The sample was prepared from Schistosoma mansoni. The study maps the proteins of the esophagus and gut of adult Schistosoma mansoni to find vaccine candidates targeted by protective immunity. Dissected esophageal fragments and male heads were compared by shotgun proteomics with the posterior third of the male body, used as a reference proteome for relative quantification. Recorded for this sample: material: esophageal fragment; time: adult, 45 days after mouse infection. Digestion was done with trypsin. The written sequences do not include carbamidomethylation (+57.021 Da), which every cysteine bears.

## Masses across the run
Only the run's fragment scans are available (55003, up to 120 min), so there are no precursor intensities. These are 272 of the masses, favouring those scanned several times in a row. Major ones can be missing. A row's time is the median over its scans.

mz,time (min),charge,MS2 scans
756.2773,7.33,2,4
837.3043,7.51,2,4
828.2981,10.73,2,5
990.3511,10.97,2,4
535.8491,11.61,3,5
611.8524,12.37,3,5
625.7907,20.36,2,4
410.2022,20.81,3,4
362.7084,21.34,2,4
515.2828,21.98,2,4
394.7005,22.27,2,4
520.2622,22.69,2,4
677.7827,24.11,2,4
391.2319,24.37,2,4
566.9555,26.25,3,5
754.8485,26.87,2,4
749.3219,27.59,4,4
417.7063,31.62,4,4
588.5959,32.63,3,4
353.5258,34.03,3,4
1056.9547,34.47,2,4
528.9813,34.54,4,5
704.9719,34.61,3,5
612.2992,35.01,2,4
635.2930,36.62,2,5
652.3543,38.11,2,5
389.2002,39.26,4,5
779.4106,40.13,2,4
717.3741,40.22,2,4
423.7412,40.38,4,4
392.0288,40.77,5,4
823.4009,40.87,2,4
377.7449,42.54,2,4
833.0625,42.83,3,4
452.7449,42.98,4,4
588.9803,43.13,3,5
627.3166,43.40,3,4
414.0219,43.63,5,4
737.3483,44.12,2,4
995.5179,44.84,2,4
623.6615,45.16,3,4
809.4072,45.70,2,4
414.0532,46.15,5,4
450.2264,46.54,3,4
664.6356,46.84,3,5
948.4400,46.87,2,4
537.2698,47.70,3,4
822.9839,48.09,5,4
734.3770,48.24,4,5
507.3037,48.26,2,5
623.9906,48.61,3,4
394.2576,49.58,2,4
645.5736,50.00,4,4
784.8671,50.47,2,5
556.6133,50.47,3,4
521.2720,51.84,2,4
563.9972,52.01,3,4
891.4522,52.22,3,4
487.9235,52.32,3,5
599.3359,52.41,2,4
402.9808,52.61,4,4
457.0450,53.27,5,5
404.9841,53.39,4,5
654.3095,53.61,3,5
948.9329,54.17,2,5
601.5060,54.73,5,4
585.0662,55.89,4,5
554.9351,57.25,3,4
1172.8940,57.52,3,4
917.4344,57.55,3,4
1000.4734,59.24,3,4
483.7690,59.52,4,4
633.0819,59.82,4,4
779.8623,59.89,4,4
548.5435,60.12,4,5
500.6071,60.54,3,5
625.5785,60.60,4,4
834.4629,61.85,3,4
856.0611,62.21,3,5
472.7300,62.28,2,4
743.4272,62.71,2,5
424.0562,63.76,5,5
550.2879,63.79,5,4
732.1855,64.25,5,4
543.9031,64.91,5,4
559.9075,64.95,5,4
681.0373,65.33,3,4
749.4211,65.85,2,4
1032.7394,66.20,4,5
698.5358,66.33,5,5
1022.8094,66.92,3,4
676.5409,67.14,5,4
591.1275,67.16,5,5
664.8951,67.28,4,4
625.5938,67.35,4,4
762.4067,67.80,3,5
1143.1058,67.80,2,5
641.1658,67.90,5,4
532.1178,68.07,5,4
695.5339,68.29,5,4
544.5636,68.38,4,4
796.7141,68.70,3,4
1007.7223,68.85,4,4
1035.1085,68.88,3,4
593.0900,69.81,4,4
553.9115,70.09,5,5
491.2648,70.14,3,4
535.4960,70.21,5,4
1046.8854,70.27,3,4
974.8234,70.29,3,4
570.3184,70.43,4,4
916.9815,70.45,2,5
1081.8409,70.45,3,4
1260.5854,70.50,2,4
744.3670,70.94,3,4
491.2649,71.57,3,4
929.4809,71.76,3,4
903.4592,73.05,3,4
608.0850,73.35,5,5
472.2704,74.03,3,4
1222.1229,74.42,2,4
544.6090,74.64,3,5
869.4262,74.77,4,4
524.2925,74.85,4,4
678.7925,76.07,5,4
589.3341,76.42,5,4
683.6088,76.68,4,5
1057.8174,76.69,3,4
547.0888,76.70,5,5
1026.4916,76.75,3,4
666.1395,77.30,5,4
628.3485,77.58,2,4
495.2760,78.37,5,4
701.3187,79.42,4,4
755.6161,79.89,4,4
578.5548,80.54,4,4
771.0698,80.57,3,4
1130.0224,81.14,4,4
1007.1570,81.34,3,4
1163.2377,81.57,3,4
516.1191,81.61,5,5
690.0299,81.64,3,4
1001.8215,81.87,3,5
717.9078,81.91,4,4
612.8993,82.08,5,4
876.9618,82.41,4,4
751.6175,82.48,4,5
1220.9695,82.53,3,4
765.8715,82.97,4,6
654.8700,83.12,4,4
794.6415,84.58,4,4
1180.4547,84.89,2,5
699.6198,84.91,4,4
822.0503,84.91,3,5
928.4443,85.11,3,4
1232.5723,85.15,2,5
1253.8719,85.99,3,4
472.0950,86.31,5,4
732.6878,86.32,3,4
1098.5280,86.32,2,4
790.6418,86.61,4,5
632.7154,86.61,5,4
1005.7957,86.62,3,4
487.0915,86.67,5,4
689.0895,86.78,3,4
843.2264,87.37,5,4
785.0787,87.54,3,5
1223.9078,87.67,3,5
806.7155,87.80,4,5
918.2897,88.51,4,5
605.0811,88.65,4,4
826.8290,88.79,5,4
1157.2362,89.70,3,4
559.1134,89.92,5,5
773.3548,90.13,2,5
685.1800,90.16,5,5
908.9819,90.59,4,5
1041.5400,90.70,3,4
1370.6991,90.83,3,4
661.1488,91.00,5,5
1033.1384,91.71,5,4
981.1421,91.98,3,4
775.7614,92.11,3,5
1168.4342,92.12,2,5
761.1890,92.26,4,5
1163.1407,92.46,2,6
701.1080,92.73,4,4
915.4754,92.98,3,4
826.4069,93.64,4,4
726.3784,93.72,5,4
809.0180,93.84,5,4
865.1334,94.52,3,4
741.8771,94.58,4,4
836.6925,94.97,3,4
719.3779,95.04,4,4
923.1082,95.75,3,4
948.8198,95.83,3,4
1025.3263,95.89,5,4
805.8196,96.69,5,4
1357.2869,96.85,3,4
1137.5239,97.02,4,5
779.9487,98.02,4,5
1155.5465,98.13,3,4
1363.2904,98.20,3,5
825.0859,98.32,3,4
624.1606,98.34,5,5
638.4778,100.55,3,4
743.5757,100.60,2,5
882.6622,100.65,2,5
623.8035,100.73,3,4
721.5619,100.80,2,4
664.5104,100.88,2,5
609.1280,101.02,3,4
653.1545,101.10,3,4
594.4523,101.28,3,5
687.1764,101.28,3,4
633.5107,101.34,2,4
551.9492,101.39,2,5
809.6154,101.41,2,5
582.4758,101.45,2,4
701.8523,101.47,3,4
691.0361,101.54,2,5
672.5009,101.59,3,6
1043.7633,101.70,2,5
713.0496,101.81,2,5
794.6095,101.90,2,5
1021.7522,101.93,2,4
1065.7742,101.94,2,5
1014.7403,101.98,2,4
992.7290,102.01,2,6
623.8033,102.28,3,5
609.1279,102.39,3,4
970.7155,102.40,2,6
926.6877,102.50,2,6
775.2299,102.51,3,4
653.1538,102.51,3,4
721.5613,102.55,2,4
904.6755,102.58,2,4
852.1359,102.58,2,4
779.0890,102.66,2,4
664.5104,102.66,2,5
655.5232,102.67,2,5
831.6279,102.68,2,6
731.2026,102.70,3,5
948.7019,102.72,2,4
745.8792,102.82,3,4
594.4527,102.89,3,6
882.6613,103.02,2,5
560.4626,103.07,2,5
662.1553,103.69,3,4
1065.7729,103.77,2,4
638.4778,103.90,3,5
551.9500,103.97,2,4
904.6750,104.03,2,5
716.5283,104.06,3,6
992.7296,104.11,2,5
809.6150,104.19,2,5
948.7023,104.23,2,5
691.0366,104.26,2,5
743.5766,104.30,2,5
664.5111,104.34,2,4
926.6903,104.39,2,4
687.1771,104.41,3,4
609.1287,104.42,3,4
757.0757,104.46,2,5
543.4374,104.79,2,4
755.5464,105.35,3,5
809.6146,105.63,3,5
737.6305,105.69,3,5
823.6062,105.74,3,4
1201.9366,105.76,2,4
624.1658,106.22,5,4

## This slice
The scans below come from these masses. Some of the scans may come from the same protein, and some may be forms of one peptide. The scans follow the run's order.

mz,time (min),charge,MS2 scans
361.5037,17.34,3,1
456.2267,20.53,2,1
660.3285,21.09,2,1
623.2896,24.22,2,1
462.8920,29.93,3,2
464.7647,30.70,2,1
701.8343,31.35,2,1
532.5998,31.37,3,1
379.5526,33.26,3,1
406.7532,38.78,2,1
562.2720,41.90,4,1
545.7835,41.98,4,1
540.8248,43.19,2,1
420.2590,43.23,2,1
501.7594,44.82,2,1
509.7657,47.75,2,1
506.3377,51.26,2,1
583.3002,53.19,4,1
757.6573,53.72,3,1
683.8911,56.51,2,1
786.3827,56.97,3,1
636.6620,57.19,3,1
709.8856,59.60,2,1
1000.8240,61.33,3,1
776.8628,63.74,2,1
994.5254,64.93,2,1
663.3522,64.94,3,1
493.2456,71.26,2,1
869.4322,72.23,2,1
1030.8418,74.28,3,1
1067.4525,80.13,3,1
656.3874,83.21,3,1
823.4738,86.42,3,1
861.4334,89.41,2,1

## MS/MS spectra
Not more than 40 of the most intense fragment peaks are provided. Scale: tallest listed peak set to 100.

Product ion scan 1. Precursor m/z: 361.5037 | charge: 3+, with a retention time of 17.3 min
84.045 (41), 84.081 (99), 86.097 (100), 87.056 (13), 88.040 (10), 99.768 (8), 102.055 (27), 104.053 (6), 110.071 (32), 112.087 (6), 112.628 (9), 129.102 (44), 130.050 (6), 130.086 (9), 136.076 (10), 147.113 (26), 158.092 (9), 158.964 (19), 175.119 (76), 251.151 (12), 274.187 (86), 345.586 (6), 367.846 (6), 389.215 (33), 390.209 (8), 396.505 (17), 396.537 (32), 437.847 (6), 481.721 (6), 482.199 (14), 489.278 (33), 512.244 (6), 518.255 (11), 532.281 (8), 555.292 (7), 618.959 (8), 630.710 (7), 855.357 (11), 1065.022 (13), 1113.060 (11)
ID: KMM(ox)GTEDVR
Posterior probability: 0.65
Also possible: KM(ox)MGTEDVR (confidence 0.30)
Source protein: Large ribosomal subunit protein eL31 (G4LWK0)
Assigned peaks, assuming the first: immonium E-H2O at 84.045, immonium K-NH3 at 84.081, immonium D at 88.040, immonium E at 102.055, immonium M at 104.053, immonium R-NH3 at 112.087, y1-NH3 at 158.092, y1 at 175.119, y2 at 274.187, y3 at 389.215, y4 at 518.255

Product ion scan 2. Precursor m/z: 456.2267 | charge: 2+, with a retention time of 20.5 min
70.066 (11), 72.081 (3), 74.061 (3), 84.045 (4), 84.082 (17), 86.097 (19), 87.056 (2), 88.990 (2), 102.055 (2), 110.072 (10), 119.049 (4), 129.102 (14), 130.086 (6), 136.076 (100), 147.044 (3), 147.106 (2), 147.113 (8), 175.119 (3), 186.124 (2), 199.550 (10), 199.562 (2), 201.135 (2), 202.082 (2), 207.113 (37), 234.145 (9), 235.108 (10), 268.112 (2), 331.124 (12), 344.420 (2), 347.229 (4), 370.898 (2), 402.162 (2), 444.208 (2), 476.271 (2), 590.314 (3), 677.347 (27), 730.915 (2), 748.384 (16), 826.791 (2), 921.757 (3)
ID: YASNELSK
Posterior probability: 0.99
Source protein: glutamate synthase (NADH) (A0A3Q0KL96)
Assigned peaks: immonium E-H2O at 84.045, immonium K-NH3 at 84.082, immonium L/I at 86.097, immonium N at 87.056, immonium E at 102.055, y1-H2O at 129.102, y1-NH3 at 130.086, immonium Y at 136.076, y1 at 147.113, internal SN at 202.082, a2 at 207.113, y2 at 234.145, b2 at 235.108, internal SNE at 331.124, y3 at 347.229, internal ASNE at 402.162, internal SNEL at 444.208, y4 at 476.271, y5 at 590.314, y6 at 677.347, y7 at 748.384

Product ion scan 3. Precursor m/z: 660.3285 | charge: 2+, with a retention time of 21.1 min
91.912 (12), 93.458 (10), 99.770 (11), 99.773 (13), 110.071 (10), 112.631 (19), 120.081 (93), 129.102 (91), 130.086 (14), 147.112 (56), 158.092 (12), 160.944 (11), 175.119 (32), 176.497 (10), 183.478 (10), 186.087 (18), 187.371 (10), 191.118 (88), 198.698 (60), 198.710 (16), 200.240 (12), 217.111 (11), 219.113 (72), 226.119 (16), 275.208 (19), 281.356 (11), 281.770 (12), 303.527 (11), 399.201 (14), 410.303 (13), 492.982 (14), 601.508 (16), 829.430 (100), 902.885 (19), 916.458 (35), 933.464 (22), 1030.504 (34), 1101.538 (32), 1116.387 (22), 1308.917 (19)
ID: AFANSPEHYKR
Posterior probability: 0.99
Source protein: glutamate synthase (NADH) (A0A3Q0KL96)
Assigned peaks: immonium H at 110.071, immonium F at 120.081, y1-NH3 at 158.092, y1 at 175.119, internal AN at 186.087, a2 at 191.118, b2 at 219.113, y6 at 829.430, y7 at 916.458, y8 at 1030.504, y9 at 1101.538

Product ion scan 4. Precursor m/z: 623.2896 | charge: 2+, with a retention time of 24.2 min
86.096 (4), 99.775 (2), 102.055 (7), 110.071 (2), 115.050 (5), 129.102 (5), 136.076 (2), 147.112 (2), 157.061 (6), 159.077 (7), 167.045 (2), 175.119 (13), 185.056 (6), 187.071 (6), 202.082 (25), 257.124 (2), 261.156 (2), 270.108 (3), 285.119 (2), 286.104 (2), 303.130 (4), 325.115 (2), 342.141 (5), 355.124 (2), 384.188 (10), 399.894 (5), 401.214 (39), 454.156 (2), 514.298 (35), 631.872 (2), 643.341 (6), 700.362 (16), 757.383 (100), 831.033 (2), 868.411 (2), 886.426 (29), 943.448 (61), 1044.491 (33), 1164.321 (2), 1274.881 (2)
ID: SNTGEGGELPER
Posterior probability: 0.99
Source protein: glutamate synthase (NADH) (A0A3Q0KL96)
Assigned peaks: immonium L/I at 86.096, immonium E at 102.055, internal GG at 115.050, internal TG at 159.077, y1 at 175.119, b2-NH3 at 185.056, internal GE at 187.071, b2 at 202.082, b3-H2O at 285.119, b3-NH3 at 286.104, b3 at 303.130, b4-H2O at 342.141, y3-NH3 at 384.188, y3 at 401.214, y4 at 514.298, y5 at 643.341, y6 at 700.362, y7 at 757.383, y8-H2O at 868.411, y8 at 886.426, y9 at 943.448, y10 at 1044.491

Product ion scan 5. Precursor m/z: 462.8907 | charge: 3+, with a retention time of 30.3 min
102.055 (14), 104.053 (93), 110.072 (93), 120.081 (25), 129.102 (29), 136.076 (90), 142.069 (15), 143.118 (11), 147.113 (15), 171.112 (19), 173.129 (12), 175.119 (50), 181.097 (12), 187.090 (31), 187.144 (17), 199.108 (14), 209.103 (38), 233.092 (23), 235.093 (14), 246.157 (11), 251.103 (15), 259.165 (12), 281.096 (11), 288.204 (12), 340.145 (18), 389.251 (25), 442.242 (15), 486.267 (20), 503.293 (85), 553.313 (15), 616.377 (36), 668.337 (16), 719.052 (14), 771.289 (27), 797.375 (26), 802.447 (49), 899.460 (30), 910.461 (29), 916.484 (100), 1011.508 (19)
ID: MMAHNGEINTLR
Posterior probability: 0.99
Source protein: glutamate synthase (NADH) (A0A3Q0KL96)
Assigned peaks: immonium E at 102.055, immonium M at 104.053, immonium H at 110.072, y1 at 175.119, internal AH at 209.103, a2 at 235.093, y2 at 288.204, internal MAH at 340.145, y3 at 389.251, y4-NH3 at 486.267, y4 at 503.293, y5 at 616.377, b7 at 771.289, y7 at 802.447, y8-NH3 at 899.460, y8 at 916.484

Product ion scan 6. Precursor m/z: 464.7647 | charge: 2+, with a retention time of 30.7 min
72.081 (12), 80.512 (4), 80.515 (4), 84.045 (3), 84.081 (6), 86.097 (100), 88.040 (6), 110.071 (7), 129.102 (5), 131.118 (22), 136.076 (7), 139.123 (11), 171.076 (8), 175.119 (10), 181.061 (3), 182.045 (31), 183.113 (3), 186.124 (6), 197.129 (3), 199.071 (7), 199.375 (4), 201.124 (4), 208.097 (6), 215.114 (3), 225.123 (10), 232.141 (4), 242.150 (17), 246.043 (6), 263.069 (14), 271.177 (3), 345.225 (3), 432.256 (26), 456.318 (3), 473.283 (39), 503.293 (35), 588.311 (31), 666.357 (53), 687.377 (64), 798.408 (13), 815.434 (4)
ID: LQVDGQIR
Posterior probability: 0.99
Source protein: glutamate synthase (NADH) (A0A3Q0KL96)
Assigned peaks: immonium V at 72.081, immonium Q-NH3 at 84.045, immonium L/I at 86.097, immonium D at 88.040, y1 at 175.119, b2-NH3 at 225.123, b2 at 242.150, y2-NH3 at 271.177, y4 at 473.283, y5 at 588.311, y6 at 687.377, y7-NH3 at 798.408, y7 at 815.434
Probably mixed in: DM(ox)YASLGR (2+, m/z 464.71): y2 at 232.141, b2 at 263.069, y3 at 345.225, y4 at 432.256, y5 at 503.293, y6 at 666.357

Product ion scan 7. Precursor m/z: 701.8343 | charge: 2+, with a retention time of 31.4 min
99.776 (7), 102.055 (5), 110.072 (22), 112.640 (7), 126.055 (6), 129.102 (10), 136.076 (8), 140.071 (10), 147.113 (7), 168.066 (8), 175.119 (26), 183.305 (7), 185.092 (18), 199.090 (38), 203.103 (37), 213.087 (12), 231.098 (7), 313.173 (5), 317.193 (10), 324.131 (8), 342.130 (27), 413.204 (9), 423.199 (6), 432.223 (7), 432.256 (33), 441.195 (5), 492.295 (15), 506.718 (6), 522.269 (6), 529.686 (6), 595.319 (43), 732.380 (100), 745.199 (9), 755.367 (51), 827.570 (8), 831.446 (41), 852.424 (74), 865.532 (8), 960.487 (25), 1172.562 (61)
ID: TEPDEVHYGSLR
Posterior probability: 0.99
Source protein: glutamate synthase (NADH) (A0A3Q0KL96)
Assigned peaks: immonium E at 102.055, immonium H at 110.072, immonium Y at 136.076, y1 at 175.119, a2 at 203.103, b2-H2O at 213.087, b2 at 231.098, internal EPD at 342.130, y4 at 432.256, internal PDEV at 441.195, y5 at 595.319, y6 at 732.380, y7 at 831.446, y8 at 960.487, y10 at 1172.562

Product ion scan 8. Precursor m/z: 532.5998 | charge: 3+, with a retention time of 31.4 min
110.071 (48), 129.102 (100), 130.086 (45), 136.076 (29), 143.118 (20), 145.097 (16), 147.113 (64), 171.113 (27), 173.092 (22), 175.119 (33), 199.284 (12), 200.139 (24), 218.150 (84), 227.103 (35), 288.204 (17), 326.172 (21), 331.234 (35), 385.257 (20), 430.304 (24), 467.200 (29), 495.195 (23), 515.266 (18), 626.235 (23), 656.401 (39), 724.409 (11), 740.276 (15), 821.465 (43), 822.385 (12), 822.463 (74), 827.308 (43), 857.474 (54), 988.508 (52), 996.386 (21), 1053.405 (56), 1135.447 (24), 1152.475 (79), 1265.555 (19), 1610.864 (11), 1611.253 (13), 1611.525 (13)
ID: LGGENHMNSPEVIAK
Posterior probability: 0.99
Source protein: glutamate synthase (NADH) (A0A3Q0KL96)
Assigned peaks: immonium H at 110.071, y1-H2O at 129.102, y1-NH3 at 130.086, a2 at 143.118, y1 at 147.113, b2 at 171.113, a3 at 200.139, y2 at 218.150, internal PEV at 326.172, y3 at 331.234, y4 at 430.304, y6 at 656.401, y8 at 857.474, y9 at 988.508, b12 at 1265.555

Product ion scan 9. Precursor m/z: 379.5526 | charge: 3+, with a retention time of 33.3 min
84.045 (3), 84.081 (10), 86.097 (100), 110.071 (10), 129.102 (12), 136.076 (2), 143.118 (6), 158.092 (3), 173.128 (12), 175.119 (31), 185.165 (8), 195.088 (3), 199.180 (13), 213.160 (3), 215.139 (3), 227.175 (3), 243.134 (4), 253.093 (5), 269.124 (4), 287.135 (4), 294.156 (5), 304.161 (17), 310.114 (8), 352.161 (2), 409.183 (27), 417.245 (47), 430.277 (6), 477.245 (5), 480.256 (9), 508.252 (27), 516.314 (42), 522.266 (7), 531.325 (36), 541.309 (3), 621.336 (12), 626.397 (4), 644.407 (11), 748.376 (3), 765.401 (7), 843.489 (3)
ID: VGHDVIVIER
Posterior probability: 0.99
Source protein: glutamate synthase (NADH) (A0A3Q0KL96)
Assigned peaks: immonium E-H2O at 84.045, immonium L/I at 86.097, immonium H at 110.071, a2 at 129.102, y1-NH3 at 158.092, y1 at 175.119, internal VI-CO at 185.165, internal GH at 195.088, internal VI at 213.160, internal IE-CO at 215.139, internal IE at 243.134, internal HD at 253.093, y2-NH3 at 287.135, b3 at 294.156, y2 at 304.161, internal GHD at 310.114, internal HDV at 352.161, b4 at 409.183, y3 at 417.245, a5 at 480.256, b5 at 508.252, y4 at 516.314, b6 at 621.336, y7 at 843.489

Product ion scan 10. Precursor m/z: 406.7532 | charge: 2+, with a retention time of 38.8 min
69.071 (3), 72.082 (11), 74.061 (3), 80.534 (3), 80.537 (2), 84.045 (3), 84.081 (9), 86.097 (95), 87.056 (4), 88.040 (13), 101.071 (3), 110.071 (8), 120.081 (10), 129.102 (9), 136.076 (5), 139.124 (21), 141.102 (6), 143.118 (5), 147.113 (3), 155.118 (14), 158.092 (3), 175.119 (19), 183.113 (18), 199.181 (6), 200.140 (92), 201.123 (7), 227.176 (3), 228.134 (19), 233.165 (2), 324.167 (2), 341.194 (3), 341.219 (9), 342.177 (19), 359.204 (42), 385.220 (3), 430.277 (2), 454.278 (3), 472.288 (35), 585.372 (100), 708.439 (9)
ID: NILIPSR
Posterior probability: 0.85
Source protein: glutamate synthase (NADH) (A0A3Q0KL96)
Assigned peaks: immonium L/I at 86.097, a1 at 87.056, y1-NH3 at 158.092, y1 at 175.119, internal IL-CO at 199.181, a2 at 200.140, internal IL at 227.176, b2 at 228.134, y3-H2O at 341.194, b3 at 341.219, y3-NH3 at 342.177, y3 at 359.204, y4-H2O at 454.278, y4 at 472.288, y5 at 585.372

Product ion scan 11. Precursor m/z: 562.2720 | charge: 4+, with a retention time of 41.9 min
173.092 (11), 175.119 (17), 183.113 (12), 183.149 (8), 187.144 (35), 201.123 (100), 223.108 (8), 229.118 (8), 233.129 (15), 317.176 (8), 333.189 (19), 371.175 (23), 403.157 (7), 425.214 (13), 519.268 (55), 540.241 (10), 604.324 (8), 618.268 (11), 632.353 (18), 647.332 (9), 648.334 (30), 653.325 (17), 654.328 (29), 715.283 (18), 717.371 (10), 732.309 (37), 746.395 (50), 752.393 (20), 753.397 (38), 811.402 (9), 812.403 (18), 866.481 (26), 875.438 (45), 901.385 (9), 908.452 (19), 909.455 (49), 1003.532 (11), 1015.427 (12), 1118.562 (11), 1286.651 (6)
ID: DLNSVCRDPADKENIWSAR
Posterior probability: 0.99
Source protein: glutamate synthase (NADH) (A0A3Q0KL96)
Assigned peaks: y1 at 175.119, a2 at 201.123, b2 at 229.118, y3 at 333.189, y4 at 519.268, y5 at 632.353, y6 at 746.395, y7 at 875.438, y8 at 1003.532, y9 at 1118.562, y11 at 1286.651

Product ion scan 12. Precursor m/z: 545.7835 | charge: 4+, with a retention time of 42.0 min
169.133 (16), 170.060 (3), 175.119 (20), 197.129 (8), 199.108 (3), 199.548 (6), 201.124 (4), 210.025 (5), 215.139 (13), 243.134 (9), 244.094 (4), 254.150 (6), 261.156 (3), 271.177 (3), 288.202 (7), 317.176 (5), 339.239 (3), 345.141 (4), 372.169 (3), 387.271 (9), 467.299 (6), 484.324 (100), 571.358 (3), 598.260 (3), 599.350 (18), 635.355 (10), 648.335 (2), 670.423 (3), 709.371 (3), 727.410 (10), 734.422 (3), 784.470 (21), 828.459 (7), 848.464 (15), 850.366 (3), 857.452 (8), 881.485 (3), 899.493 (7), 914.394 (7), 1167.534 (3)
ID: KCHLNTCPVGIATQDPVLR selected as M+1
Posterior probability: 0.99
Source protein: glutamate synthase (NADH) (A0A3Q0KL96)
Assigned peaks: internal PV-CO at 169.133, y1 at 175.119, internal PV at 197.129, internal QD at 244.094, internal PVG at 254.150, y2-NH3 at 271.177, y2 at 288.202, internal TQD at 345.141, y3 at 387.271, y4-NH3 at 467.299, y4 at 484.324, y5 at 599.350, y6 at 727.410, y7 at 828.459, y8-H2O at 881.485, y8 at 899.493, b7 at 914.394, b10 at 1167.534

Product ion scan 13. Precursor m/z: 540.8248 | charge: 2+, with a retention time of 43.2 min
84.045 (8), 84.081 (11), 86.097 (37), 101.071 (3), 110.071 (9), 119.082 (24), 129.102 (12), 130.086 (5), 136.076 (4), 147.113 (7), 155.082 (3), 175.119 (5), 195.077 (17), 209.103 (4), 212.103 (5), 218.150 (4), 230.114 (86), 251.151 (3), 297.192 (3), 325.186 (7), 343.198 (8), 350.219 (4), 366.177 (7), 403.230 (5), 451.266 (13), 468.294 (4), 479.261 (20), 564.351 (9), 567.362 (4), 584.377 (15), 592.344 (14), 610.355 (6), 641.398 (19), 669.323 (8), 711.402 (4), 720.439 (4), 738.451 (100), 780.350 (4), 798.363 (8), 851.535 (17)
ID: TQLPGPGGIIK
Posterior probability: 0.99
Source protein: glutamate synthase (NADH) (A0A3Q0KL96)
Assigned peaks: immonium Q-NH3 at 84.045, immonium K-NH3 at 84.081, immonium L/I at 86.097, immonium Q at 101.071, y1-H2O at 129.102, y1-NH3 at 130.086, y1 at 147.113, internal PG at 155.082, b2-H2O at 212.103, b2 at 230.114, b3-H2O at 325.186, b3 at 343.198, internal PGPGG at 366.177, b5-H2O at 479.261, y6 at 584.377, y7 at 641.398, y8 at 738.451, y9 at 851.535

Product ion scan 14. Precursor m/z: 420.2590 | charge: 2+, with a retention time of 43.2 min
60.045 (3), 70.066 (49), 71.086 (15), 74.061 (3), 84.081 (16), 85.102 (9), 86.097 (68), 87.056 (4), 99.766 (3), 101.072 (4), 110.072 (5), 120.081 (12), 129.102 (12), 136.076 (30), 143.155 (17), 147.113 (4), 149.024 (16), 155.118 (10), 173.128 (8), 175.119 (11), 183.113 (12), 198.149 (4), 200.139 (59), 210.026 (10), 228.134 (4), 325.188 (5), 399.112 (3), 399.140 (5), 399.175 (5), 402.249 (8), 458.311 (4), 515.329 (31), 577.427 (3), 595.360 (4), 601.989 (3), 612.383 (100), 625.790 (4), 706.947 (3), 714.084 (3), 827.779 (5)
ID: NLPGGLLR
Posterior probability: 0.95
Source protein: glutamate synthase (NADH) (A0A3Q0KL96)
Assigned peaks: immonium P at 70.066, immonium L/I at 86.097, a1 at 87.056, y1 at 175.119, a2 at 200.139, b2 at 228.134, b3 at 325.188, y4 at 458.311, y5 at 515.329, y6-NH3 at 595.360, y6 at 612.383

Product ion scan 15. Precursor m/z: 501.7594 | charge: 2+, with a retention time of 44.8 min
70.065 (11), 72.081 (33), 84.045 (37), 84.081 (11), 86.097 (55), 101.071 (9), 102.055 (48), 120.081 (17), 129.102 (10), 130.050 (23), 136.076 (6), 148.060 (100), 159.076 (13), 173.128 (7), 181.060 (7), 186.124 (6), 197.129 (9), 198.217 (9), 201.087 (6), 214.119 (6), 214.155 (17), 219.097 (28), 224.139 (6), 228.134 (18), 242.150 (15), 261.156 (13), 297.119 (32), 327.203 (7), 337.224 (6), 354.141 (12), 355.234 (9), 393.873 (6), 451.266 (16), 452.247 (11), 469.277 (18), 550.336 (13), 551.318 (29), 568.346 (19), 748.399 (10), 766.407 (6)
ID: QIINVESAE
Posterior probability: 0.99
Source protein: Large ribosomal subunit protein eL31 (G4LWK0)
Assigned peaks: immonium V at 72.081, immonium E-H2O at 84.045, immonium L/I at 86.097, a1 at 101.071, immonium E at 102.055, y1-H2O at 130.050, y1 at 148.060, internal SA at 159.076, internal NV-CO at 186.124, y2-H2O at 201.087, internal NV at 214.119, a2 at 214.155, y2 at 219.097, b2-H2O at 224.139, internal IN at 228.134, b2 at 242.150, internal INV at 327.203, b3-H2O at 337.224, b3 at 355.234, b4-H2O at 451.266, b4-NH3 at 452.247, b4 at 469.277, b5-H2O at 550.336, b5-NH3 at 551.318, b5 at 568.346, b7-H2O at 766.407

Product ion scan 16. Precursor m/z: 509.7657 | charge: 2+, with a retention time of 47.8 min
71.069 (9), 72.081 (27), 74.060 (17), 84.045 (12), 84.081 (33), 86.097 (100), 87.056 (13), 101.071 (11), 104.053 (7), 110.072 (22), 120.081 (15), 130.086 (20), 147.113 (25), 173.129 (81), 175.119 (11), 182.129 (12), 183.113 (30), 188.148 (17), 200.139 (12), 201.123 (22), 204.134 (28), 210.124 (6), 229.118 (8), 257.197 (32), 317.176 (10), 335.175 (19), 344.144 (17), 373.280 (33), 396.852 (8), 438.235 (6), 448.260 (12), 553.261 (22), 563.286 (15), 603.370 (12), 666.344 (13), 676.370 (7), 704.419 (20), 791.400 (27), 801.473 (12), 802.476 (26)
ID: QVDLDLMGK
Posterior probability: 0.99
Source protein: glutamate synthase (NADH) (A0A3Q0KL96)
Assigned peaks: immonium V at 72.081, immonium Q-NH3 at 84.045, immonium K-NH3 at 84.081, immonium L/I at 86.097, a1 at 101.071, immonium M at 104.053, y1-NH3 at 130.086, y1 at 147.113, a2 at 200.139, internal DL-CO at 201.123, y2 at 204.134, b2-H2O at 210.124, internal DL at 229.118, y3 at 335.175, internal DLD at 344.144, b4-H2O at 438.235, y4 at 448.260, b5-H2O at 553.261, y5 at 563.286, b6-H2O at 666.344, y6 at 676.370, y7 at 791.400

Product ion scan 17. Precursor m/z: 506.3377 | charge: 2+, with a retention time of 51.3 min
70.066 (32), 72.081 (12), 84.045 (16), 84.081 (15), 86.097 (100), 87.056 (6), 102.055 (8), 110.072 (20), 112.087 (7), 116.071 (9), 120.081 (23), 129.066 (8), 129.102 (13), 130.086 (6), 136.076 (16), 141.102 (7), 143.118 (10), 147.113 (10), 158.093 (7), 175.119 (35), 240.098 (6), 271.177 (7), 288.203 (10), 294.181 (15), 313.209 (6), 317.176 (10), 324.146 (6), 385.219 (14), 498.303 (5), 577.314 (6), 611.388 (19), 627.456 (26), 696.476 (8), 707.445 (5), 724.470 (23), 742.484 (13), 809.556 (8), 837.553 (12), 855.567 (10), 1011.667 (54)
ID: RLDIIILR
Posterior probability: 0.99
Source protein: glutamate synthase (NADH) (A0A3Q0KL96)
Assigned peaks: immonium L/I at 86.097, immonium R-NH3 at 112.087, y1-NH3 at 158.093, y1 at 175.119, y2-NH3 at 271.177, y2 at 288.203, b3 at 385.219, b4 at 498.303, b5 at 611.388, y5 at 627.456, a6 at 696.476, b6-NH3 at 707.445, b6 at 724.470, y6 at 742.484, a7 at 809.556, b7 at 837.553, y7 at 855.567, p at 1011.667

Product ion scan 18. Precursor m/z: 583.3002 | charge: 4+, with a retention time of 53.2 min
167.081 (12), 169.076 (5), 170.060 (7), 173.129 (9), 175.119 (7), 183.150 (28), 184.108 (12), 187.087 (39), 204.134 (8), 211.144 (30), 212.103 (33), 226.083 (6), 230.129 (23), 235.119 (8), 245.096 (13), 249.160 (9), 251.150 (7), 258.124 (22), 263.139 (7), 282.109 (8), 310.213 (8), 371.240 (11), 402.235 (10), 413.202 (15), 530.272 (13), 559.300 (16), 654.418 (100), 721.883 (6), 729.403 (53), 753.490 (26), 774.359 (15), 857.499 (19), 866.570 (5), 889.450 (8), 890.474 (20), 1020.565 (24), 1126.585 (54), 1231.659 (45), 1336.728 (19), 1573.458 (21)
ID: AWENGWLHPIPDENRIPTGK
Posterior probability: 0.90
Source protein: glutamate synthase (NADH) (A0A3Q0KL96)
Assigned peaks: y2 at 204.134, a2 at 230.129, y5-H2O 2+ at 249.160, b2 at 258.124, y4 at 402.235, y10 at 1126.585, y12 at 1336.728
Probably mixed in: GKWSAPM(ox)IPNPNYKGIWTPR (4+, m/z 583.05): y1 at 175.119, b5 at 530.272, y4 at 559.300, y6 at 729.403, b7 at 774.359, y7 at 857.499, y8 at 1020.565, y10 at 1231.659

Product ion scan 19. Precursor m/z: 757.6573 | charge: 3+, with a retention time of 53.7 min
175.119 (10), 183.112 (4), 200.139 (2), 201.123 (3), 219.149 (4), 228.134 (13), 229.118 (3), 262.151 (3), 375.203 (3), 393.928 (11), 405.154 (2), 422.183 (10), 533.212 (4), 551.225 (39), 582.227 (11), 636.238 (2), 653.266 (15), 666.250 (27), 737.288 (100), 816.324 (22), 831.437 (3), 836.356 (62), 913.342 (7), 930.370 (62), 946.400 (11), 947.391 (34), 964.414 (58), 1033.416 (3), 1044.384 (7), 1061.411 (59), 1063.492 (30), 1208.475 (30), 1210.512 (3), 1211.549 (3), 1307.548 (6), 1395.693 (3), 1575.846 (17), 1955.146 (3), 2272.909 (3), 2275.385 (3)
ID: NNSHEAYNMFVQVADECSR
Posterior probability: 0.99
Source protein: glutamate synthase (NADH) (A0A3Q0KL96)
Assigned peaks: y1 at 175.119, internal VQ-CO at 200.139, internal VQ at 228.134, y2 at 262.151, internal FVQ at 375.203, y3-NH3 at 405.154, y3 at 422.183, y4-H2O at 533.212, y4 at 551.225, b5 at 582.227, b6-NH3 at 636.238, b6 at 653.266, y5 at 666.250, y6 at 737.288, b7 at 816.324, y7 at 836.356, b8-NH3 at 913.342, b8 at 930.370, y8-H2O at 946.400, y8-NH3 at 947.391, y8 at 964.414, a9 at 1033.416, b9-NH3 at 1044.384, b9 at 1061.411, y9 at 1063.492, b10 at 1208.475, b11 at 1307.548

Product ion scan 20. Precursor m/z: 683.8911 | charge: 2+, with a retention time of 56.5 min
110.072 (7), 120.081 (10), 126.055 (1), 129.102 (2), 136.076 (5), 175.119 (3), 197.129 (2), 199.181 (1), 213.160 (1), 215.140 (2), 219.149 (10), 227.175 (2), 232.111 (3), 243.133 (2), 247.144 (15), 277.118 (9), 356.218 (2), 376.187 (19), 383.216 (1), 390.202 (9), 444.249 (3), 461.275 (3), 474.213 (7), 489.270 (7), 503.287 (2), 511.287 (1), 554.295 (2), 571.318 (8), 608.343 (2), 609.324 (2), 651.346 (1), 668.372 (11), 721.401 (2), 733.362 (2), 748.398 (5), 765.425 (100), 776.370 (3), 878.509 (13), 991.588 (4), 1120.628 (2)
ID: VFEILPPPPTTR
Posterior probability: 0.99
Source protein: glutamate synthase (NADH) (A0A3Q0KL96)
Assigned peaks: immonium F at 120.081, y1 at 175.119, internal IL-CO at 199.181, internal EI-CO at 215.140, a2 at 219.149, internal IL at 227.175, internal EI at 243.133, b2 at 247.144, internal FE at 277.118, internal EIL at 356.218, b3 at 376.187, y7 2+ at 383.216, internal FEI at 390.202, a4 at 461.275, b4 at 489.270, internal FEIL at 503.287, y5-NH3 at 554.295, y5 at 571.318, y6-NH3 at 651.346, y6 at 668.372, y7-NH3 at 748.398, y7 at 765.425, y8 at 878.509, y9 at 991.588, y10 at 1120.628

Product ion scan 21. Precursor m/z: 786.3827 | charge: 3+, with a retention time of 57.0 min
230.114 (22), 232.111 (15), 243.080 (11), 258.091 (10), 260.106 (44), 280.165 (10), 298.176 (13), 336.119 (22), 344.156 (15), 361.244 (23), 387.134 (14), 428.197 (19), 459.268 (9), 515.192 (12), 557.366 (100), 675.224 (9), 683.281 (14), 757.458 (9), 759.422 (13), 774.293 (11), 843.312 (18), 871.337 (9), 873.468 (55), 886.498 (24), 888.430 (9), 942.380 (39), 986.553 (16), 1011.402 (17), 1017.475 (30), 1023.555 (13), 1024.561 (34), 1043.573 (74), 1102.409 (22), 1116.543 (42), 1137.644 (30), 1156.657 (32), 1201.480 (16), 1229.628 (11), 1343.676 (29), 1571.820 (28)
ID: VCPAPCEGACVLGINSDPVTIK
Posterior probability: 0.99
Source protein: glutamate synthase (NADH) (A0A3Q0KL96)
Assigned peaks: a2 at 232.111, internal CP at 258.091, b2 at 260.106, internal PVT-H2O at 280.165, internal PVT at 298.176, y3 at 361.244, internal PCE at 387.134, b4 at 428.197, internal PCEGA at 515.192, y5 at 557.366, internal PCEGAC at 675.224, y7 at 759.422, b8 at 871.337, y8 at 873.468, b9 at 942.380, y9 at 986.553, y10 at 1043.573, b10 at 1102.409, y11 at 1156.657, b11 at 1201.480
Probably mixed in: TQNIVEQWDNLGR (2+, m/z 786.89): b2 at 230.114, b3 at 344.156, y4 at 459.268, y7 at 888.430, y8 at 1017.475, y9 at 1116.543, y10 at 1229.628, y11 at 1343.676

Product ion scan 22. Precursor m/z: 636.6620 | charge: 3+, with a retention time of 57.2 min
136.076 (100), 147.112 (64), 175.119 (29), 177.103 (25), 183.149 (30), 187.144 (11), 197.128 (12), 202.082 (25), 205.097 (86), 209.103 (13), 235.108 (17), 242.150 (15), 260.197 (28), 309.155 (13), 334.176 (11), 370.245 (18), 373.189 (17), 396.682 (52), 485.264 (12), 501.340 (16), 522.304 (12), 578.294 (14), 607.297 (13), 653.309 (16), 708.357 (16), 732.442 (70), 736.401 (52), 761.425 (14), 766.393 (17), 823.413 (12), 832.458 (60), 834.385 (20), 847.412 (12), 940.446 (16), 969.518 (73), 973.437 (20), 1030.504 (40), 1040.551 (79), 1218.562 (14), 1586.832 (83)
ID: FGVNSSYLAHAEMLQIK
Posterior probability: 0.99
Source protein: glutamate synthase (NADH) (A0A3Q0KL96)
Assigned peaks: immonium Y at 136.076, y1 at 147.112, a2 at 177.103, internal NS at 202.082, b2 at 205.097, internal AH at 209.103, internal LQ at 242.150, y2 at 260.197, y3-H2O at 370.245, internal MLQ at 373.189, y8 2+ at 485.264, y4 at 501.340, y6 at 761.425, y7 at 832.458, y8 at 969.518, y9 at 1040.551

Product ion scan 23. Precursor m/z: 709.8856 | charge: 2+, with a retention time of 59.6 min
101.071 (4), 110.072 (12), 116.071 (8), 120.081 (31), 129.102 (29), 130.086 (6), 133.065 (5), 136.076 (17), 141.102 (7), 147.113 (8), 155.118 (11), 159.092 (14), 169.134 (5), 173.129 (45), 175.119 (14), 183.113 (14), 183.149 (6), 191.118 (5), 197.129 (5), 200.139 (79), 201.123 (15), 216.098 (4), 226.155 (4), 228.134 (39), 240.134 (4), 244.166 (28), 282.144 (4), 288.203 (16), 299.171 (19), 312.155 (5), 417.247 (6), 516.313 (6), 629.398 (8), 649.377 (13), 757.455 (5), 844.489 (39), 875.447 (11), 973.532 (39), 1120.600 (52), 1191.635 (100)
ID: NIAFESQLVELR
Posterior probability: 0.99
Source protein: COP9 signalosome complex subunit 4 (G4LX41)
Assigned peaks: immonium Q at 101.071, immonium F at 120.081, y1 at 175.119, a2 at 200.139, internal SQ at 216.098, b2 at 228.134, b3-NH3 at 282.144, y2 at 288.203, b3 at 299.171, y3 at 417.247, y4 at 516.313, y5 at 629.398, y6 at 757.455, y7 at 844.489, y8 at 973.532, y9 at 1120.600, y10 at 1191.635

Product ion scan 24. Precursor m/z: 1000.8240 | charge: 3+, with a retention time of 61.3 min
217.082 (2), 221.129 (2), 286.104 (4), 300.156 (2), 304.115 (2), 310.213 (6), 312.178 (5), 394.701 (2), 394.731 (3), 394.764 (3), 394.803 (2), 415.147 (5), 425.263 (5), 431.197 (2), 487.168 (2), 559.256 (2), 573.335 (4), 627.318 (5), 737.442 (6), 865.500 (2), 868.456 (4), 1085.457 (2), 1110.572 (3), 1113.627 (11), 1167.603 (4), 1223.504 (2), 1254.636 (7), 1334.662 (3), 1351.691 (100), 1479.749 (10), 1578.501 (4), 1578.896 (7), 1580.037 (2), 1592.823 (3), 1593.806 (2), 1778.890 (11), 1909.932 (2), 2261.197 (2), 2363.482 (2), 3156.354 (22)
ID: VSDTESYPVLMGELQPSGNMQAQIIHR
Posterior probability: 0.90
Source protein: Putative mitochondrial import receptor subunit tom40 (G4VRE1)
Assigned peaks: internal DT at 217.082, internal SDT-H2O at 286.104, internal GEL at 300.156, internal SDT at 304.115, internal PVL at 310.213, y2 at 312.178, y3 at 425.263, internal LMGE at 431.197, internal PVLMGE at 627.318, y6 at 737.442, y7 at 865.500, y9 at 1110.572, y10 at 1167.603, y11 at 1254.636, y12-NH3 at 1334.662, y12 at 1351.691, y13 at 1479.749, y14 at 1592.823, y16 at 1778.890, y17 at 1909.932

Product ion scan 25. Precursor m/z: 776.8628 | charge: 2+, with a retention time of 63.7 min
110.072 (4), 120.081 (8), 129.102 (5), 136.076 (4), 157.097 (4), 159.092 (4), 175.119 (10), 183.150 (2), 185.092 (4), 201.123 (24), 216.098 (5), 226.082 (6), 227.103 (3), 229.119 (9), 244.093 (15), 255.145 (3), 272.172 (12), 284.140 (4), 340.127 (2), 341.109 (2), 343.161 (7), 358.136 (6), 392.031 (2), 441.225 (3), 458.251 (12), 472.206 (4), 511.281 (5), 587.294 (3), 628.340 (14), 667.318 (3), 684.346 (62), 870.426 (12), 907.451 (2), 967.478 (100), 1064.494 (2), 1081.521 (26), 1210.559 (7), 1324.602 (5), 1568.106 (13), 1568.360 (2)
ID: DINENPWPEWPR
Posterior probability: 0.99
Source protein: glutamate synthase (NADH) (A0A3Q0KL96)
Assigned peaks: immonium W at 159.092, y1 at 175.119, a2 at 201.123, internal NE-CO at 216.098, internal NE-H2O at 226.082, internal PE at 227.103, b2 at 229.119, internal NE at 244.093, y2-NH3 at 255.145, y2 at 272.172, internal PW at 284.140, internal NEN-H2O at 340.127, b3 at 343.161, internal NEN at 358.136, y3-NH3 at 441.225, y3 at 458.251, b4 at 472.206, y4 at 587.294, y5-NH3 at 667.318, y5 at 684.346, y6 at 870.426, y7 at 967.478, y8-NH3 at 1064.494, y8 at 1081.521, y9 at 1210.559, y10 at 1324.602

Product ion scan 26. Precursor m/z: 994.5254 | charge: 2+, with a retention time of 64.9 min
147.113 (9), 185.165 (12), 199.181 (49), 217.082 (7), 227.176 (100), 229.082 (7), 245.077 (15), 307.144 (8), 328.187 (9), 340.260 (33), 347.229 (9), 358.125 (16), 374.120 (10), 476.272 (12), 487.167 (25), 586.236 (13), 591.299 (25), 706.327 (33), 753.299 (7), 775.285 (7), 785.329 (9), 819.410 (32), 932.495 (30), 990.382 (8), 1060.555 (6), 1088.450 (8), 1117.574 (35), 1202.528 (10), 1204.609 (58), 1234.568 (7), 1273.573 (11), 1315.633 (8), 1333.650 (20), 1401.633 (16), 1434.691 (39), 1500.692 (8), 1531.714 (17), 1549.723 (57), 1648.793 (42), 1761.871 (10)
ID: LLIVDTESGQLLDDESLK
Posterior probability: 0.99
Source protein: glutamate synthase (NADH) (A0A3Q0KL96)
Assigned peaks: y1 at 147.113, a2 at 199.181, internal DT at 217.082, b2 at 227.176, internal DE at 245.077, internal IVD at 328.187, b3 at 340.260, y3 at 347.229, y4 at 476.272, y5 at 591.299, y6 at 706.327, y7 at 819.410, y8 at 932.495, y9 at 1060.555, y10 at 1117.574, y11 at 1204.609, y12-H2O at 1315.633, y12 at 1333.650, y13 at 1434.691, y14-H2O at 1531.714, y14 at 1549.723, y15 at 1648.793, y16 at 1761.871

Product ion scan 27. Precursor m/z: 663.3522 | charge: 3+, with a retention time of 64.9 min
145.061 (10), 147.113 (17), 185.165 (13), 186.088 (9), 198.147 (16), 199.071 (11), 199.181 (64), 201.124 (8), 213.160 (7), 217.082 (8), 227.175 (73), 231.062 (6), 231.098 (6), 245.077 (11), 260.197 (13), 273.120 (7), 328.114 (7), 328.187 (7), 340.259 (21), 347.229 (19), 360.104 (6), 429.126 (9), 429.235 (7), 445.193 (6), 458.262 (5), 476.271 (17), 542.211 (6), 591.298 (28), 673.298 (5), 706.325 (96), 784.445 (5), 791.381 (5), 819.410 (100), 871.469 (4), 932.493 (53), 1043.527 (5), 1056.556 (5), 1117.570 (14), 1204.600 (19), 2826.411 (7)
The same neutral mass as scan 26, at another charge and at about the same time. The peaks in common include scan 26's y3, y4, y5, y6, y7, y8, y10 and y11.
ID: LLIVDTESGQLLDDESLK
Posterior probability: 0.99
Source protein: glutamate synthase (NADH) (A0A3Q0KL96)
Assigned peaks: internal SG at 145.061, y1 at 147.113, internal IV-CO at 185.165, internal GQ at 186.088, internal DT-H2O at 199.071, a2 at 199.181, internal SL at 201.124, internal IV at 213.160, internal DT at 217.082, b2 at 227.175, internal DD at 231.062, internal TE at 231.098, internal DE at 245.077, y2 at 260.197, internal SGQ at 273.120, internal IVD at 328.187, b3 at 340.259, y3 at 347.229, internal DDE at 360.104, internal IVDT at 429.235, internal VDTE at 445.193, y4-H2O at 458.262, y4 at 476.271, y5 at 591.298, y6 at 706.325, b7 at 784.445, y7 at 819.410, b8 at 871.469, y8 at 932.493, y9-NH3 at 1043.527, b10 at 1056.556, y10 at 1117.570, y11 at 1204.600

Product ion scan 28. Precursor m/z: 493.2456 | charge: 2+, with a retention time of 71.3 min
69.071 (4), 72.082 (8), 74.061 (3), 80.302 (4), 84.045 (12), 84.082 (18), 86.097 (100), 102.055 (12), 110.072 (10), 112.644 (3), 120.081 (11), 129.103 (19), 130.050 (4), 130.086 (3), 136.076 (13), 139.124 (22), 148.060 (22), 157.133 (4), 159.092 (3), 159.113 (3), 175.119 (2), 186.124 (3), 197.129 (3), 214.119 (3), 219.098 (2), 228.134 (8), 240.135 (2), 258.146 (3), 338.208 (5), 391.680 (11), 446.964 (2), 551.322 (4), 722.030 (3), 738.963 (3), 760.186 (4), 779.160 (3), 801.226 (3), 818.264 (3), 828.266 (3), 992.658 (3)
Compared with scan 15, this peptide measures about 17.03 Da lighter. Recurring here: that scan's y1 and y2. Shifted by that mass: that scan's b3 to 338.208, b5 to 551.322.
ID: (pyro)-QIINVESAE
Posterior probability: 0.98
Source protein: Large ribosomal subunit protein eL31 (G4LWK0)
Assigned peaks: immonium V at 72.082, a1 at 84.045, immonium L/I at 86.097, immonium E at 102.055, y1-H2O at 130.050, y1 at 148.060, internal NV-CO at 186.124, a2 at 197.129, internal NV at 214.119, y2 at 219.098, internal IN at 228.134, b3 at 338.208, b5 at 551.322

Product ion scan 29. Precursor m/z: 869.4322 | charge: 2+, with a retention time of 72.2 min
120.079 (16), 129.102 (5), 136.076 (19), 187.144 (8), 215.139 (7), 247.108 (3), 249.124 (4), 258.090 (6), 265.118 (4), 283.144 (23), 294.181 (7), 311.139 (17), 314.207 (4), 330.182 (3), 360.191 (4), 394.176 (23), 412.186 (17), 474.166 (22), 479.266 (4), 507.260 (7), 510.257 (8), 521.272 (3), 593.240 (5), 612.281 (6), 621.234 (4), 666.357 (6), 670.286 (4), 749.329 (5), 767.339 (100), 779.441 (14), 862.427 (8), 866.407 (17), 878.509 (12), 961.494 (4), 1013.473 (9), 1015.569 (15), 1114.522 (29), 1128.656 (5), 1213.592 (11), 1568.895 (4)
ID: FYTLVTFVPCTDFK
Posterior probability: 0.99
Source protein: Large ribosomal subunit protein eL31 (G4LWK0)
Assigned peaks: immonium F at 120.079, y1-H2O at 129.102, immonium Y at 136.076, internal TL-CO at 187.144, internal TL at 215.139, internal YT-H2O at 247.108, internal TF at 249.124, internal PC at 258.090, internal YT at 265.118, a2 at 283.144, y2 at 294.181, b2 at 311.139, internal TLV at 314.207, b3-H2O at 394.176, b3 at 412.186, internal PCTD at 474.166, b4-H2O at 507.260, y4 at 510.257, internal PCTDF at 621.234, y5 at 670.286, y6-H2O at 749.329, y6 at 767.339, y7 at 866.407, y8 at 1013.473, y9 at 1114.522, y10 at 1213.592

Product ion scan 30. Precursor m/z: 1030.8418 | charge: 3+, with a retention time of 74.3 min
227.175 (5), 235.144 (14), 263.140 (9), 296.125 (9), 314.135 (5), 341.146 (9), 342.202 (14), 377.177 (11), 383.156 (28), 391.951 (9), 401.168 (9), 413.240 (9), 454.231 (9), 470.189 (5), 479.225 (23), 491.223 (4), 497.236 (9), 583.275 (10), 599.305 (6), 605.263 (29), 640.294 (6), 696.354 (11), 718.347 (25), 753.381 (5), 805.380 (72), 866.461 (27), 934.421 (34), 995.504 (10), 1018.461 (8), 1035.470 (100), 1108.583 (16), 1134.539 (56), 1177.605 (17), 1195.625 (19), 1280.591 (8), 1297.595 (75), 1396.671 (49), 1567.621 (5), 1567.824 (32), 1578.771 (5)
ID: LIDAPENIELSPSESVVYVTESINNSDR
Posterior probability: 0.99
Source protein: glutamate synthase (NADH) (A0A3Q0KL96)
Assigned peaks: b2 at 227.175, internal VY-CO at 235.144, internal VY at 263.140, internal PSE-H2O at 296.125, internal PSE at 314.135, internal PEN at 341.146, b3 at 342.202, y3 at 377.177, internal SPSE at 401.168, b4 at 413.240, internal PENI at 454.231, y4 at 491.223, internal PENIE at 583.275, internal PSESVV at 599.305, y5 at 605.263, y11-H2O 2+ at 640.294, internal PENIEL at 696.354, y6 at 718.347, b7 at 753.381, y7 at 805.380, b8 at 866.461, y8 at 934.421, b9 at 995.504, y9 at 1035.470, b10 at 1108.583, y10 at 1134.539, b11-H2O at 1177.605, b11 at 1195.625, y11 at 1297.595, y12 at 1396.671

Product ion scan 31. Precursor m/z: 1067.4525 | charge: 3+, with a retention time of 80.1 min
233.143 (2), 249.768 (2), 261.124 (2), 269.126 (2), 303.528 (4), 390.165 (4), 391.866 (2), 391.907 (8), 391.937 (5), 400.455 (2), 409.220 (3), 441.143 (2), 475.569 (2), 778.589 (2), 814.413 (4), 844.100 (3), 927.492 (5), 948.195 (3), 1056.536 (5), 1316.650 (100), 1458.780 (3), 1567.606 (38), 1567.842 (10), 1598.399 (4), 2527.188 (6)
ID: GACACDEDTGDGSGVMTSIPYEIYLEYAR
Posterior probability: 0.60
Source protein: glutamate synthase (NADH) (A0A3Q0KL96), if the peptide is right
Assigned peaks: y4-NH3 2+ at 261.124, internal PYE at 390.165, y3 at 409.220, y6 at 814.413, y7 at 927.492, y8 at 1056.536, y10 at 1316.650

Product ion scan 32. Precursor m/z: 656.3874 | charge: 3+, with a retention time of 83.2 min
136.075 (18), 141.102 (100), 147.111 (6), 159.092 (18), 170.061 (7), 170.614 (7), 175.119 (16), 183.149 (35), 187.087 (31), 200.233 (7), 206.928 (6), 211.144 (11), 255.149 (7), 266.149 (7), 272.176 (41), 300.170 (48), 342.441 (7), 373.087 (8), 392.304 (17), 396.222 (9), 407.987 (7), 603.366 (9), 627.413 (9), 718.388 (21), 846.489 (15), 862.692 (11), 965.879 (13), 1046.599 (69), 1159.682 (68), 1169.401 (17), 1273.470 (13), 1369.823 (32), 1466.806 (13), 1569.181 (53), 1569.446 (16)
ID: LWLANPILSLKDMALLR
Posterior probability: 0.98
Source protein: glutamate synthase (NADH) (A0A3Q0KL96)
Assigned peaks: immonium W at 159.092, y1 at 175.119, internal PI-CO at 183.149, internal PI at 211.144, a2 at 272.176, b2 at 300.170, internal LANP at 396.222, y5 at 603.366, y6 at 718.388, y7 at 846.489, y9 at 1046.599, y10 at 1159.682, y12 at 1369.823

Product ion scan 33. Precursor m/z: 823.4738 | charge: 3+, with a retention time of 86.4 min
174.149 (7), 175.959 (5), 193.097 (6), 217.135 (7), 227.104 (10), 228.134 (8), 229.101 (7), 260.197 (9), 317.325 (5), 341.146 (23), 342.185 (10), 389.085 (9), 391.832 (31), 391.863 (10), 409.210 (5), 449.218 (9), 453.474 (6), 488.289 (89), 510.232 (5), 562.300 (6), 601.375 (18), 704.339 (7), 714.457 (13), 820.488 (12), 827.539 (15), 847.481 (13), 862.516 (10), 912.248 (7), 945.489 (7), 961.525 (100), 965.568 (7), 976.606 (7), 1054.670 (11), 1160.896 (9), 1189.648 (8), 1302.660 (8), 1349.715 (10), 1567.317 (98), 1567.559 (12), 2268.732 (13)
ID: RLPLFGYNPENINLLILPMLK
Posterior probability: 0.90
Source protein: glutamate synthase (NADH) (A0A3Q0KL96)
Assigned peaks: internal PE at 227.104, internal NI at 228.134, internal PM at 229.101, y2 at 260.197, internal NPE at 341.146, internal LPM at 342.185, y4 at 488.289, y5 at 601.375, y6 at 714.457, y7 at 827.539, b7 at 847.481, b8 at 961.525, y9 at 1054.670

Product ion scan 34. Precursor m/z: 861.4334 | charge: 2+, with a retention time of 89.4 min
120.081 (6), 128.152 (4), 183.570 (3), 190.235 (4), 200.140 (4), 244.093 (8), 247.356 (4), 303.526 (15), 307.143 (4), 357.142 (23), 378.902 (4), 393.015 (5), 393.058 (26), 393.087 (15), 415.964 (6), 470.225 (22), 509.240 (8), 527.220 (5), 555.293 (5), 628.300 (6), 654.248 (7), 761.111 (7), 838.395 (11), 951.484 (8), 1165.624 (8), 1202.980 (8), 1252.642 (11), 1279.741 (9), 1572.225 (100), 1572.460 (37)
ID: (ac)-AENLSTILSEITTCK
Posterior probability: 0.99
Source protein: COP9 signalosome complex subunit 4 (G4LX41)
Assigned peaks: y2 at 307.143, b3 at 357.142, b4 at 470.225, y4 at 509.240, y7 at 838.395, y8 at 951.484, y10 at 1165.624, y11 at 1252.642

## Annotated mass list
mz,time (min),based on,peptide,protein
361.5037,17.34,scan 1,KMM(ox)GTEDVR (site uncertain),Large ribosomal subunit protein eL31 (G4LWK0)
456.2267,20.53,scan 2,YASNELSK,glutamate synthase (NADH) (A0A3Q0KL96)
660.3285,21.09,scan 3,AFANSPEHYKR,glutamate synthase (NADH) (A0A3Q0KL96)
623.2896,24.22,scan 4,SNTGEGGELPER,glutamate synthase (NADH) (A0A3Q0KL96)
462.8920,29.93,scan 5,MMAHNGEINTLR,glutamate synthase (NADH) (A0A3Q0KL96)
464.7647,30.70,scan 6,LQVDGQIR,glutamate synthase (NADH) (A0A3Q0KL96)
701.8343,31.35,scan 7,TEPDEVHYGSLR,glutamate synthase (NADH) (A0A3Q0KL96)
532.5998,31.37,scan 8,LGGENHMNSPEVIAK,glutamate synthase (NADH) (A0A3Q0KL96)
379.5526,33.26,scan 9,VGHDVIVIER,glutamate synthase (NADH) (A0A3Q0KL96)
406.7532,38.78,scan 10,NILIPSR,glutamate synthase (NADH) (A0A3Q0KL96)
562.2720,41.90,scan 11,DLNSVCRDPADKENIWSAR,glutamate synthase (NADH) (A0A3Q0KL96)
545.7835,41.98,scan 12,KCHLNTCPVGIATQDPVLR selected as M+1,glutamate synthase (NADH) (A0A3Q0KL96)
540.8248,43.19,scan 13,TQLPGPGGIIK,glutamate synthase (NADH) (A0A3Q0KL96)
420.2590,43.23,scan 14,NLPGGLLR,glutamate synthase (NADH) (A0A3Q0KL96)
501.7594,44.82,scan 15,QIINVESAE,Large ribosomal subunit protein eL31 (G4LWK0)
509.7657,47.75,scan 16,QVDLDLMGK,glutamate synthase (NADH) (A0A3Q0KL96)
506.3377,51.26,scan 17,RLDIIILR,glutamate synthase (NADH) (A0A3Q0KL96)
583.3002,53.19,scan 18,AWENGWLHPIPDENRIPTGK,glutamate synthase (NADH) (A0A3Q0KL96)
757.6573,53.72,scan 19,NNSHEAYNMFVQVADECSR,glutamate synthase (NADH) (A0A3Q0KL96)
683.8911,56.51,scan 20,VFEILPPPPTTR,glutamate synthase (NADH) (A0A3Q0KL96)
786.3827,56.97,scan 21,VCPAPCEGACVLGINSDPVTIK,glutamate synthase (NADH) (A0A3Q0KL96)
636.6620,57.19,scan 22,FGVNSSYLAHAEMLQIK,glutamate synthase (NADH) (A0A3Q0KL96)
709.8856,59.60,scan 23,NIAFESQLVELR,COP9 signalosome complex subunit 4 (G4LX41)
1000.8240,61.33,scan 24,VSDTESYPVLMGELQPSGNMQAQIIHR,Putative mitochondrial import receptor subunit tom40 (G4VRE1)
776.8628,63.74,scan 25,DINENPWPEWPR,glutamate synthase (NADH) (A0A3Q0KL96)
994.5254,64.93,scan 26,LLIVDTESGQLLDDESLK,glutamate synthase (NADH) (A0A3Q0KL96)
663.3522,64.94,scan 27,LLIVDTESGQLLDDESLK,glutamate synthase (NADH) (A0A3Q0KL96)
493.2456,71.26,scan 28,(pyro)-QIINVESAE,Large ribosomal subunit protein eL31 (G4LWK0)
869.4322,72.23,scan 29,FYTLVTFVPCTDFK,Large ribosomal subunit protein eL31 (G4LWK0)
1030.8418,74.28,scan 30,LIDAPENIELSPSESVVYVTESINNSDR,glutamate synthase (NADH) (A0A3Q0KL96)
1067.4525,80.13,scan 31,GACACDEDTGDGSGVMTSIPYEIYLEYAR (uncertain),"glutamate synthase (NADH) (A0A3Q0KL96), if the peptide is right"
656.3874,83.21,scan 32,LWLANPILSLKDMALLR,glutamate synthase (NADH) (A0A3Q0KL96)
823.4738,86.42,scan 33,RLPLFGYNPENINLLILPMLK,glutamate synthase (NADH) (A0A3Q0KL96)
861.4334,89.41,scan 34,(ac)-AENLSTILSEITTCK,COP9 signalosome complex subunit 4 (G4LX41)

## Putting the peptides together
- Scans 1, 15, 28 and 29: 3 peptides of Large ribosomal subunit protein eL31 (G4LWK0). These scans cover residues 51-59, 98-111 and 114-122 of its 122 residues.
- Scans 2, 3, 4, 5, 6, 7, 8, 9, 10, 11, 12, 13, 14, 16, 17, 18, 19, 20, 21, 22, 25, 26, 27, 30, 32 and 33: 25 peptides of glutamate synthase (NADH) (A0A3Q0KL96). These scans cover residues 181-188, 250-261, 420-437, 463-473, 486-506, 567-573, 579-595, 857-871, 878-896, 957-968, 986-1002, 1138-1145, 1178-1196, 1262-1273, 1299-1306, 1311-1338, 1718-1739, 1749-1768, 1789-1798, 1800-1807, 1851-1869, 1972-1995 and 2135-2154 of its 2159 residues. Scan 31 may belong here too.
- Scans 23 and 34: 2 peptides of COP9 signalosome complex subunit 4 (G4LX41). These scans cover residues 2-16 and 95-106 of its 437 residues.